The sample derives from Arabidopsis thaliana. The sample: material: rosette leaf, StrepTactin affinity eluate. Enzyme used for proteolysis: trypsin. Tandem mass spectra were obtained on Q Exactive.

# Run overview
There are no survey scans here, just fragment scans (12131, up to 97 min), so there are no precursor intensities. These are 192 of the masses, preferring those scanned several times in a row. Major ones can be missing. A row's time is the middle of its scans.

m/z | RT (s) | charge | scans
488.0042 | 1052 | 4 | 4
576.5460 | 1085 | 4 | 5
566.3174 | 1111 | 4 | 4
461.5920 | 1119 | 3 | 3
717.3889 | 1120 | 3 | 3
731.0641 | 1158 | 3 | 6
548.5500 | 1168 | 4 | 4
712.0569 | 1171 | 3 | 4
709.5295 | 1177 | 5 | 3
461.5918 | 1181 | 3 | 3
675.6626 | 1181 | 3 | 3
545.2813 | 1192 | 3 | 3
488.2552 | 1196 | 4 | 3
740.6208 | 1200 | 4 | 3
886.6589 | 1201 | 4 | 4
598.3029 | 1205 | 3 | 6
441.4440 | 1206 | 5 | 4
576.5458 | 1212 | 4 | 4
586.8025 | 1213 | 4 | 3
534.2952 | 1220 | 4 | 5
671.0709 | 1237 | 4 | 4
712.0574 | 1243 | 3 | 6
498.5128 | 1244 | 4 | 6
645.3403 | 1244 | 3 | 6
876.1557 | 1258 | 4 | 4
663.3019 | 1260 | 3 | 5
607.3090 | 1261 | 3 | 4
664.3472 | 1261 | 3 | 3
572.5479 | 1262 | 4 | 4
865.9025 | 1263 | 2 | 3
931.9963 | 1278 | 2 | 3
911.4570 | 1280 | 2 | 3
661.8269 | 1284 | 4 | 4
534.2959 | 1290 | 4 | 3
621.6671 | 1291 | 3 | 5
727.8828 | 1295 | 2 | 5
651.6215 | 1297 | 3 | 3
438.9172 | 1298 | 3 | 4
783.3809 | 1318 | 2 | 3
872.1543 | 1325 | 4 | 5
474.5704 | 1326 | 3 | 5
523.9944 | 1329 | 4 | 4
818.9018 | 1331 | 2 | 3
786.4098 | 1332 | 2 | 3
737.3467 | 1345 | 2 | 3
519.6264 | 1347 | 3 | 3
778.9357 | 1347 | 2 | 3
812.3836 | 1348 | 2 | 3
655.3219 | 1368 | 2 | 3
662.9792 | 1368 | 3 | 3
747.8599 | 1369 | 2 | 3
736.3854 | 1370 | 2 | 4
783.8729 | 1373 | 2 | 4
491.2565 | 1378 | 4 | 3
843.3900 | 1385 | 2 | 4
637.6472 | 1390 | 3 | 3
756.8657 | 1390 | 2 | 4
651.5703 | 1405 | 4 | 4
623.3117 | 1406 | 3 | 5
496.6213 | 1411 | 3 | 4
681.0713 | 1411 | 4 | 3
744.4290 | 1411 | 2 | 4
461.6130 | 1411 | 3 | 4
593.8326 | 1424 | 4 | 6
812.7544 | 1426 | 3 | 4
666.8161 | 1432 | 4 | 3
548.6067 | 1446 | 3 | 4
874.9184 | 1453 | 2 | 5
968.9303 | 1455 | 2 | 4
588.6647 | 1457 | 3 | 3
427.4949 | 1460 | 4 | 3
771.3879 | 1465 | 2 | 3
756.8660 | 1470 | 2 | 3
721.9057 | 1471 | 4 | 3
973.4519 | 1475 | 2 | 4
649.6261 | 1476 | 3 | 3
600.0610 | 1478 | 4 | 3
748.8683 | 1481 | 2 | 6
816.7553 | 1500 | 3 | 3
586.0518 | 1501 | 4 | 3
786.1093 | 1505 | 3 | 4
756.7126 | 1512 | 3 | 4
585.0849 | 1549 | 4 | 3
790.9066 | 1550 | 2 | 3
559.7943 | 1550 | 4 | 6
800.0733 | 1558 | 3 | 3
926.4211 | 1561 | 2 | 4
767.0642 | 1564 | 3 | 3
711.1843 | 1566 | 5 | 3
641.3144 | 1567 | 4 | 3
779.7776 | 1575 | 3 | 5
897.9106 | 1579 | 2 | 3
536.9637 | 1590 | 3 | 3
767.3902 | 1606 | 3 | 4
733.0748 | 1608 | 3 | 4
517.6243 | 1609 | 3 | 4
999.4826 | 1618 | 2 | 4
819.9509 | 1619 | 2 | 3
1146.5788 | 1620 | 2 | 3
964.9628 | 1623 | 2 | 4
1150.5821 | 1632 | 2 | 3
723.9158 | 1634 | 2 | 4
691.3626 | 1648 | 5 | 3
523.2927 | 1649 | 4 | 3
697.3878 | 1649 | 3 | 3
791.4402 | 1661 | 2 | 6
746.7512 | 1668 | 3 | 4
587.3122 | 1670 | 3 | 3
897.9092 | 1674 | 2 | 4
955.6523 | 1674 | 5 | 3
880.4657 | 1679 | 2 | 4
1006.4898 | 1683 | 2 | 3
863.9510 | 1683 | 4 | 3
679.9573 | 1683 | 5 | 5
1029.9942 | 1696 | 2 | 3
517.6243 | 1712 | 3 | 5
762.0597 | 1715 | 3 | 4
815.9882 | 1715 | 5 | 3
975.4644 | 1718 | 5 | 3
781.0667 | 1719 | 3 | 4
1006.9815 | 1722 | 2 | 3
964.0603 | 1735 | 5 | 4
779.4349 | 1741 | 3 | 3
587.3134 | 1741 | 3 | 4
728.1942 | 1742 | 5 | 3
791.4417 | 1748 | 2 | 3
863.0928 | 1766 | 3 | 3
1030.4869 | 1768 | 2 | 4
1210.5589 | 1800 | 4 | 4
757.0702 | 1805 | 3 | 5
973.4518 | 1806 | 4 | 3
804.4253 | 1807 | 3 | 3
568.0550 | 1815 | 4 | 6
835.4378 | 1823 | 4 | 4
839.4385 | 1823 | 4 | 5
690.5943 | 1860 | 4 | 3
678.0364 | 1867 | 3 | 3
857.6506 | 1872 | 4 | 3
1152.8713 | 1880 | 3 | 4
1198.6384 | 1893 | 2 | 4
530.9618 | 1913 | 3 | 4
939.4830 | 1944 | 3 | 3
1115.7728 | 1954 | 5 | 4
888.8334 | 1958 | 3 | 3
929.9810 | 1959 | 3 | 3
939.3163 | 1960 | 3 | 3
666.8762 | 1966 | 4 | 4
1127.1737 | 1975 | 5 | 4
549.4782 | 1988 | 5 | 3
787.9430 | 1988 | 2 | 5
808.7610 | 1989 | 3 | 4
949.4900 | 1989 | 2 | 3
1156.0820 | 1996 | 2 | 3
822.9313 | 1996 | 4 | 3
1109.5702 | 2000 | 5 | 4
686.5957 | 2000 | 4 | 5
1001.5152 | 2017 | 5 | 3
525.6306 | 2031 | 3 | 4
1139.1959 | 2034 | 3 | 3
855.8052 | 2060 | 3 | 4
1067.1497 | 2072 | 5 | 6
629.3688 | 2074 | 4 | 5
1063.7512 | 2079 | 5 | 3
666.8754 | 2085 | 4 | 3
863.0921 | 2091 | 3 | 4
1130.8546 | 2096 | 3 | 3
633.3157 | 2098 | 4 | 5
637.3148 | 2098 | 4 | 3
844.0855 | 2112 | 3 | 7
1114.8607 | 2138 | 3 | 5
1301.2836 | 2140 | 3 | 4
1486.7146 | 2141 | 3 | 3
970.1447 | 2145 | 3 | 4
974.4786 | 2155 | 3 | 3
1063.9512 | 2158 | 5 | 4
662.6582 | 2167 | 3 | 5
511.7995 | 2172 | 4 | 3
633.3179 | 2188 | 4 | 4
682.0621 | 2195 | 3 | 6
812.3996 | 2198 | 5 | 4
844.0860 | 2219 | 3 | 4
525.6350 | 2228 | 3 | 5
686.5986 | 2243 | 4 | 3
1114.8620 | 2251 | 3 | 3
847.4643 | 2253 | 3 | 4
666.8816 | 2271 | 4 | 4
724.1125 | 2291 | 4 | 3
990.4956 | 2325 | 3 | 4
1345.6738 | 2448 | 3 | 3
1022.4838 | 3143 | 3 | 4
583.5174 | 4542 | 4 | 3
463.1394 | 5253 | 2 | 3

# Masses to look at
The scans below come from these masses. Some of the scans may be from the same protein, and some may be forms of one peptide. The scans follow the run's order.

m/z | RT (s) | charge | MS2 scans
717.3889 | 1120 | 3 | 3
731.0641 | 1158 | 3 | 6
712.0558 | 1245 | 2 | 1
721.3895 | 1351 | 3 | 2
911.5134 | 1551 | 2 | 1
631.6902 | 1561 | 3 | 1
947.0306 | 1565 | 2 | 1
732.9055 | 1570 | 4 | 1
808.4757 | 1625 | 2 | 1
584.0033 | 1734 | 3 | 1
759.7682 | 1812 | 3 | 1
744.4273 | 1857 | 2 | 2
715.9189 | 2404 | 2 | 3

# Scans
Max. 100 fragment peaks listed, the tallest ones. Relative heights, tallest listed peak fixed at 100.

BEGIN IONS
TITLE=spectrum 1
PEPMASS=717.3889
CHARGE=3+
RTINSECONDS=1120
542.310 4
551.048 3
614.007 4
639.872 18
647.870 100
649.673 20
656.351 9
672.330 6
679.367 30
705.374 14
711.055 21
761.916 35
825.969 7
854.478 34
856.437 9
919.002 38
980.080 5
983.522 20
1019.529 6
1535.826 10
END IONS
Candidate: LAEEGKLDPVVGRQP[+15.9949]QIER
Confidence: very low, 30%
Competing matches: another sequence or form (medium, 70%)
From: Chaperone protein ClpC1, chloroplastic (CLPC1, Q9FI56) (or a close relative), if the peptide is right
Identified fragments:
y11^2: 647.870
y16^2: 919.002
y13^2: 761.916
y15^2: 854.478
y17^2: 983.522
y12^2: 705.374
b8: 856.437
y14^2: 825.969

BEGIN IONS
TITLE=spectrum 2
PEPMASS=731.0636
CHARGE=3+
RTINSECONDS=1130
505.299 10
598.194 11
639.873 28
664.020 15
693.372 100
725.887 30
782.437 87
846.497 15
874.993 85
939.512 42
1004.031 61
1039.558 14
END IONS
Candidate: LAEEGKLD[+57.0215]PVVGRQPQIER
Confidence: very low, 35%
Competing matches: another sequence or form (medium, 65%)
From: Chaperone protein ClpC1, chloroplastic (CLPC1, Q9FI56) (or a close relative), if the peptide is right
Identified fragments:
y18^3: 693.372
y13^2: 782.437
y15^2: 874.993
y17^2: 1004.031
y16^2: 939.512
y12^2: 725.887
y11^2: 639.873
y14^2: 846.497
y18^2: 1039.558

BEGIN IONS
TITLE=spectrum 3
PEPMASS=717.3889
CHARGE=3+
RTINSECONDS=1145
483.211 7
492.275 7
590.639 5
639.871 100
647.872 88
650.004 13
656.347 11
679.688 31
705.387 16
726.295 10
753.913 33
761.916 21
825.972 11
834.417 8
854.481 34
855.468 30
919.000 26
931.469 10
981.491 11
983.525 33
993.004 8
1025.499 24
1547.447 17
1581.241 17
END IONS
Candidate: LAEEGKLDP[+15.9949]VVGRQPQIER
Confidence: very low, 30%
Competing matches: another sequence or form (medium, 70%)
From: Chaperone protein ClpC1, chloroplastic (CLPC1, Q9FI56) (or a close relative), if the peptide is right
Identified fragments:
y11^2: 647.872
y15^2: 854.481
y8: 983.525
y16^2: 919.000
y13^2: 761.916
y12^2: 705.387
y14^2: 825.972
y8^2: 492.275

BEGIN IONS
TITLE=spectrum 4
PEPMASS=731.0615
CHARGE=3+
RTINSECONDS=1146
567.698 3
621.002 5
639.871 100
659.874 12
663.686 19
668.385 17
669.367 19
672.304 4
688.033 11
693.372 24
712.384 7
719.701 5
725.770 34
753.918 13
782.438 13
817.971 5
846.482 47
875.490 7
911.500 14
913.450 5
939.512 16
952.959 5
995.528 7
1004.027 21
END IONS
Candidate: LAEE[+57.0215]GKLDPVVGRQPQIER
Confidence: very low, 35%
Competing matches: another sequence or form (medium, 65%)
From: Chaperone protein ClpC1, chloroplastic (CLPC1, Q9FI56) (or a close relative), if the peptide is right
Identified fragments:
y11^2: 639.871
y15^2: 846.482
y18^3: 693.372
y17^2: 1004.027
y16^2: 939.512
y13^2: 753.918
y17-17^2: 995.528
b8: 913.450
y14^2: 817.971

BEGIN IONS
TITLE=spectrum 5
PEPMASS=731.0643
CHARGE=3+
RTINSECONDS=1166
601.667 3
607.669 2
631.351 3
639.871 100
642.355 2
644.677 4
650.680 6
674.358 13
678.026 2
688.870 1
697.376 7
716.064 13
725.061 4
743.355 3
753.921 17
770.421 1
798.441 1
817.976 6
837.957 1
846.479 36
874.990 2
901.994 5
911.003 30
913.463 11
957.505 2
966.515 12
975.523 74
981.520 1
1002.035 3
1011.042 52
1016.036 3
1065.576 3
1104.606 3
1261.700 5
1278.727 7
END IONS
Candidate: [+57.0215]-LAEEGKLDPVVGRQPQIER
Confidence: fairly high, 85%
Competing matches: another sequence or form (very low, 15%)
From: Chaperone protein ClpC1, chloroplastic (CLPC1, Q9FI56) (or a close relative)
Identified fragments:
y11^2: 639.871
y17^2: 975.523
y18^2: 1011.042
y15^2: 846.479
y16^2: 911.003
y13^2: 753.921
y8-17: 966.515
b8: 913.463
y12^2: 697.376
y11: 1278.727
y17^3: 650.680
y14^2: 817.976
y11-17: 1261.700
y16-18^2: 901.994
parent-18^3: 725.061
y18-18^2: 1002.035
y9-17: 1065.576
y11-17^2: 631.351
y5: 642.355
y16^3: 607.669
b7: 798.441
y15-17^2: 837.957
y6: 770.421
y12-17^2: 688.870

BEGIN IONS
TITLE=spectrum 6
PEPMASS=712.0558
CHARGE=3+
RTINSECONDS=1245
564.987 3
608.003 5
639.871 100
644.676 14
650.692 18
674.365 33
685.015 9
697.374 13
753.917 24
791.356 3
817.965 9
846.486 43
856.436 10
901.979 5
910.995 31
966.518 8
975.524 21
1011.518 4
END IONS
Against scan 5, the neutral mass is about 57.03 Da lighter. Shared peaks include that scan's y11^2, y12^2, y13^2, y14^2, y15^2, y16^2 and y17^2. Shifted by that mass: scan 5's b8 to 856.436.
Candidate: LAEEGKLDPVVGRQPQIER
Confidence: fairly high, 90%
From: Chaperone protein ClpC1, chloroplastic (CLPC1, Q9FI56) (or a close relative)
Identified fragments:
y11^2: 639.871
y15^2: 846.486
b13-17^2: 674.365
y16^2: 910.995
y13^2: 753.917
y17^2: 975.524
y12^2: 697.374
b8: 856.436
y14^2: 817.965
y8-17: 966.518
y16-18^2: 901.979

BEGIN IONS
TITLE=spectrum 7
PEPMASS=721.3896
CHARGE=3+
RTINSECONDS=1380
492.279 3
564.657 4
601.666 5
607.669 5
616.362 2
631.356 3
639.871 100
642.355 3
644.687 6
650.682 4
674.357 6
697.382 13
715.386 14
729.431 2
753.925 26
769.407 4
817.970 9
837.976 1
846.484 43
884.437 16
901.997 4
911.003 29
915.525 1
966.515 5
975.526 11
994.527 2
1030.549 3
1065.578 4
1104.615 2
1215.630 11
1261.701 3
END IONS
Relative to scan 6, the neutral mass is about 28.00 Da heavier. Shared peaks include scan 6's y11^2, y12^2, y13^2, y14^2, y15^2, y16^2 and y17^2. Moved by the same mass: scan 6's b8 to 884.437.
Candidate: [+27.9949]-LAEEGKLDPVVGRQPQIER
Confidence: medium, 80%
Competing matches: another sequence or form (very low, 20%)
From: Chaperone protein ClpC1, chloroplastic (CLPC1, Q9FI56) (or a close relative), if the peptide is right
Identified fragments:
y11^2: 639.871
y15^2: 846.484
y16^2: 911.003
y13^2: 753.925
b8: 884.437
parent-18^3: 715.386
y12^2: 697.382
y17^2: 975.526
y14^2: 817.970
y16^3: 607.669
y8-17: 966.515
y16-18^2: 901.997
y17^3: 650.682
b7: 769.407
y9-17: 1065.578
y11-17: 1261.701
y11-17^2: 631.356
y5: 642.355
b18^2: 994.527
y15-17^2: 837.976

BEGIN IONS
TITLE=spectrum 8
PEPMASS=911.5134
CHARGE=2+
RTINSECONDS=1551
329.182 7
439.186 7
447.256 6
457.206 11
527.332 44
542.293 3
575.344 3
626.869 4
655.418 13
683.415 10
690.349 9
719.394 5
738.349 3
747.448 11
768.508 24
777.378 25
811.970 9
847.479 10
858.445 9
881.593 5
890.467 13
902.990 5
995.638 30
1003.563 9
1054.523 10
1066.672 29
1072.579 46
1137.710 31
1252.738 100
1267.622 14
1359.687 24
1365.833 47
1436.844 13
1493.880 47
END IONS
Candidate: GAAEGAIDAANILKPALAR
Confidence: high, 99%
From: Chaperone protein ClpC1, chloroplastic (CLPC1, Q9FI56) (or a close relative)
Identified fragments:
y12: 1252.738
y13: 1365.833
y15: 1493.880
y5: 527.332
y11: 1137.710
y9: 995.638
y10: 1066.672
y7: 768.508
y6: 655.418
y14: 1436.844
y15^2: 747.448
b6: 457.206
b12: 1054.523
y13^2: 683.415
y17^2: 847.479
y16^2: 811.970
b6-18: 439.186
y8: 881.593
parent-17^2: 902.990
y12^2: 626.869
b9-18: 738.349

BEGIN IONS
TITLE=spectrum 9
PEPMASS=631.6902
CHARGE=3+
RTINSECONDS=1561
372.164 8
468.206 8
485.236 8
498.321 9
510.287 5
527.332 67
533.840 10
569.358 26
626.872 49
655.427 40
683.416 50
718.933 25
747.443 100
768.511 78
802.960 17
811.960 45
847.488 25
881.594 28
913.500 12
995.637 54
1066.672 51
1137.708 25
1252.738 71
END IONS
Relative to scan 8, the neutral mass is about 71.04 Da heavier. The peaks in common include that scan's y10, y11, y12, y12^2, y13^2, y15^2, y16^2 and y17^2.
Candidate: AGAAEGAIDAANILKPALAR
Confidence: high, 99%
From: Chaperone protein ClpC1, chloroplastic (CLPC1, Q9FI56) (or a close relative)
Identified fragments:
y15^2: 747.443
y7: 768.511
y12: 1252.738
y5: 527.332
y9: 995.637
y10: 1066.672
y13^2: 683.416
y12^2: 626.872
y16^2: 811.960
y6: 655.427
y8: 881.594
y11^2: 569.358
y14^2: 718.933
y17^2: 847.488
y11: 1137.708
y16-18^2: 802.960
y10^2: 533.840
y9^2: 498.321

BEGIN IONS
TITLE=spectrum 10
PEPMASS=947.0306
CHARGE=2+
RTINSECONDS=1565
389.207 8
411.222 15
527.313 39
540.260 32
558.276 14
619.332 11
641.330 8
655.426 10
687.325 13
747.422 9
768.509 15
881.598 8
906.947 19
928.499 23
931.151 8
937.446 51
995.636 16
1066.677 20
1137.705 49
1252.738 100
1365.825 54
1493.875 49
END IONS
Same neutral mass as scan 9, in a different charge state and at about the same time. Recurring here: that scan's y6, y7, y8, y9, y10, y11 and y12.
Candidate: AGAAEGAIDAANILKPALAR
Confidence: fairly high, 90%
From: Chaperone protein ClpC1, chloroplastic (CLPC1, Q9FI56) (or a close relative)
Identified fragments:
y12: 1252.738
y13: 1365.825
y15: 1493.875
y11: 1137.705
y10: 1066.677
y9: 995.636
y7: 768.509
y6: 655.426
b8: 641.330
y8: 881.598

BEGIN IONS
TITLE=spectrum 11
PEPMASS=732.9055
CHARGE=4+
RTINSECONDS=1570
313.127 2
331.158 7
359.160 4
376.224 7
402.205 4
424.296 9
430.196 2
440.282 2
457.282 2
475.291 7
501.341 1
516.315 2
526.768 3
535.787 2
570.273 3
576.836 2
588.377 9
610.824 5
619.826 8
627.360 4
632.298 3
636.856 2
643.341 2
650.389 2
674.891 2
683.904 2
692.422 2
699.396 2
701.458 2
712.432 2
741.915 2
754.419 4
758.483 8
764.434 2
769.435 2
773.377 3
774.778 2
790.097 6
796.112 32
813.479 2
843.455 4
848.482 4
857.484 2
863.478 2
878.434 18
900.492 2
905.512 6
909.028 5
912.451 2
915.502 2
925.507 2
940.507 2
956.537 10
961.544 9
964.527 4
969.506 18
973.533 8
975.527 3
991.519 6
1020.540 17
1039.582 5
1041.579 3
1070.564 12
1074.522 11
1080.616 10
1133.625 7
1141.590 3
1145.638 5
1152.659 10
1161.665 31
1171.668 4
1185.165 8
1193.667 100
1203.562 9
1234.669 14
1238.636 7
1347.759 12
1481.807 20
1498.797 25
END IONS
Candidate: IASGDVPETIEGK[+57.0215]KVITLDM[+15.9949]GLLVAGTK
Confidence: very low, 35%
Competing matches: IASGDVPETIEGKK[+57.0215]VITLDM[+15.9949]GLLVAGTK (very low, 35%); another sequence or form (very low, 30%)
Too few site-determining ions to place the modification firmly.
From: Chaperone protein ClpC1, chloroplastic (CLPC1, Q9FI56), if the peptide is right
Identified fragments, taking the likeliest candidate:
y22^2: 1193.667
y22^3: 796.112
y22-64^2: 1161.665
y10: 1020.540
y12: 1234.669
y13: 1347.759
y20^2: 1080.616
y10-64: 956.537
y6: 588.377
y8: 758.483
y22-17^2: 1185.165
y11: 1133.625
y4: 376.224
y5: 475.291
y9: 905.512
y17^2: 909.028
y26^3: 915.502
y5-18: 457.282
y7: 701.458

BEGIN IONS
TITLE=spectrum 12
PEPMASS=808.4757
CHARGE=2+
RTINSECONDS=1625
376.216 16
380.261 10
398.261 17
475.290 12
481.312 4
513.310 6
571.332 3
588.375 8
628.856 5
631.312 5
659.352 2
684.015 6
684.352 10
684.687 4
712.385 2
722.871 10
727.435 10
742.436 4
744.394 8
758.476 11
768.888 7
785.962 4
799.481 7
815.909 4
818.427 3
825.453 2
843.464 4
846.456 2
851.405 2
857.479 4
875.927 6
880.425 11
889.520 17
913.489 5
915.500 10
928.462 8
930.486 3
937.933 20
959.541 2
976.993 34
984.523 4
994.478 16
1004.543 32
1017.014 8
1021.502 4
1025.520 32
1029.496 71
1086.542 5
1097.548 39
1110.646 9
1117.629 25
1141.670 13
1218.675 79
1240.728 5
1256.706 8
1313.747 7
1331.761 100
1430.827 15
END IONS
Candidate: K[+57.0215]VITLDMGLLVAGTK
Confidence: medium, 70%
Competing matches: [+57.0215]-KVITLDMGLLVAGTK (very low, 20%)
Too few site-determining ions to place the modification firmly.
From: Chaperone protein ClpC1, chloroplastic (CLPC1, Q9FI56)
Identified fragments, taking the likeliest candidate:
y13: 1331.761
y12: 1218.675
y10: 1004.543
y11: 1117.629
y9: 889.520
y4: 376.216
y14: 1430.827
b10: 1141.670
y5: 475.290
y8: 758.476
b8: 915.500
b6: 727.435
b3-18: 380.261
y6: 588.375
parent-18^2: 799.481
y13-18: 1313.747
b11: 1240.728
b4-18: 481.312
b10^2: 571.332

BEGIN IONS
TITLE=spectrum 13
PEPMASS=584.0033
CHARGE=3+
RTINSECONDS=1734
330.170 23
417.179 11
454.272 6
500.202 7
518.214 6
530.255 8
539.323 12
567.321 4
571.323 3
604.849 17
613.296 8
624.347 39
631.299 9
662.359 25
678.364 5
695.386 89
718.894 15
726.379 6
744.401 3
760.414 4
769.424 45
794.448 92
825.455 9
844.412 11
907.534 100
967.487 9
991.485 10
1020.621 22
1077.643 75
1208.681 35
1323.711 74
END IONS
Candidate: VITLDMGLLVAGTKYR
Confidence: high, 99%
From: Chaperone protein ClpC1, chloroplastic (CLPC1, Q9FI56) (or a close relative)
Identified fragments:
y8: 907.534
y7: 794.448
y6: 695.386
y10: 1077.643
y12: 1323.711
y14^2: 769.424
y5: 624.347
y11: 1208.681
y12^2: 662.359
y9: 1020.621
y11^2: 604.849
y13^2: 718.894
y10^2: 539.323
internal LDMG: 417.179
b8-18: 825.455
y8^2: 454.272
y6-17: 678.364
y14-18^2: 760.414
y4: 567.321

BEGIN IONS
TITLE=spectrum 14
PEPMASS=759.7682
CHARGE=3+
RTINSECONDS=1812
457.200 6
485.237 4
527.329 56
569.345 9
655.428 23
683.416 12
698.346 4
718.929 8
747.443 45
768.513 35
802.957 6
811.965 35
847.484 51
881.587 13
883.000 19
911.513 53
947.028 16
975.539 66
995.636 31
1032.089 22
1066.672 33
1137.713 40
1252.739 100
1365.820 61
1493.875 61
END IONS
Relative to scan 9, this peptide measures about 384.23 Da heavier. The peaks in common include scan 9's y10, y11, y12, y13^2, y14^2, y15^2, y16^2 and y17^2.
Candidate: TLIGAGAAEGAIDAANILKPALAR
Confidence: high, 99%
From: Chaperone protein ClpC1, chloroplastic (CLPC1, Q9FI56) (or a close relative)
Identified fragments:
y12: 1252.739
y21^2: 975.539
y15: 1493.875
y13: 1365.820
y5: 527.329
y19^2: 911.513
y17^2: 847.484
y15^2: 747.443
y11: 1137.713
y7: 768.513
y16^2: 811.965
y10: 1066.672
y9: 995.636
y6: 655.428
y22^2: 1032.089
y18^2: 883.000
y20^2: 947.028
y8: 881.587
y13^2: 683.416
y14^2: 718.929
y16-18^2: 802.957

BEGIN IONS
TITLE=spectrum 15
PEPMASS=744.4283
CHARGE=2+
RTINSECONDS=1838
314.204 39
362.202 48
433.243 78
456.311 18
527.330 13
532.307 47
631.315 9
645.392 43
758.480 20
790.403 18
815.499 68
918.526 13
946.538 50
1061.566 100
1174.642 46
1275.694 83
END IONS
Candidate: unassigned

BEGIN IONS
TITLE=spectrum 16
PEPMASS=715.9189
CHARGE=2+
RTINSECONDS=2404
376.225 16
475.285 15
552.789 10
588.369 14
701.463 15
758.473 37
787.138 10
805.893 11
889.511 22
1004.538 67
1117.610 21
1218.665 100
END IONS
Against scan 13, the neutral mass is about 319.16 Da lighter. Shifted by that mass: that scan's y7 to 475.285 (y5 here), y8 to 588.369 (y6 here), y10 to 758.473 (y8 here), y11 to 889.511 (y9 here), y12 to 1004.538 (y10 here).
Candidate: VITLDMGLLVAGTK
Confidence: high, 99%
From: Chaperone protein ClpC1, chloroplastic (CLPC1, Q9FI56) (or a close relative)
Identified fragments:
y12: 1218.665
y10: 1004.538
y8: 758.473
y9: 889.511
y11: 1117.610
y5: 475.285
y6: 588.369

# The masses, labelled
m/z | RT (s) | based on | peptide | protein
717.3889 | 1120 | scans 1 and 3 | LAEEGKLDP[+15.9949]VVGRQPQIER (only a guess) | CLPC1 (or a close relative), if the peptide is right
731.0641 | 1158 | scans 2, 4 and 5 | [+57.0215]-LAEEGKLDPVVGRQPQIER | CLPC1 (or a close relative)
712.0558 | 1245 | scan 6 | LAEEGKLDPVVGRQPQIER | CLPC1 (or a close relative)
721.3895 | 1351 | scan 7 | [+27.9949]-LAEEGKLDPVVGRQPQIER (uncertain) | CLPC1 (or a close relative), if the peptide is right
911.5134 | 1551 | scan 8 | GAAEGAIDAANILKPALAR | CLPC1 (or a close relative)
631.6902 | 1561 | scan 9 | AGAAEGAIDAANILKPALAR | CLPC1 (or a close relative)
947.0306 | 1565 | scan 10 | AGAAEGAIDAANILKPALAR | CLPC1 (or a close relative)
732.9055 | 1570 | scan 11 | IASGDVPETIEGK[+57.0215]KVITLDM[+15.9949]GLLVAGTK (only a guess) | CLPC1, if the peptide is right
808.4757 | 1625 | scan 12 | K[+57.0215]VITLDMGLLVAGTK (site uncertain) | CLPC1
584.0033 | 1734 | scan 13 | VITLDMGLLVAGTKYR | CLPC1 (or a close relative)
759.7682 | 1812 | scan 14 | TLIGAGAAEGAIDAANILKPALAR | CLPC1 (or a close relative)
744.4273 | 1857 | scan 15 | no label | -
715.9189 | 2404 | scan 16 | VITLDMGLLVAGTK | CLPC1 (or a close relative)

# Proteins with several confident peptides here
- Scans 5, 6, 8, 9, 10, 12, 13, 14 and 16: 7 peptides of Chaperone protein ClpC1, chloroplastic (CLPC1, Q9FI56). These scans cover residues 267-285, 332-348 and 377-400 of its 929 residues. 6 of the peptides could also come from a close relative. Scans 1, 2, 3, 4, 7 and 11 may belong here too.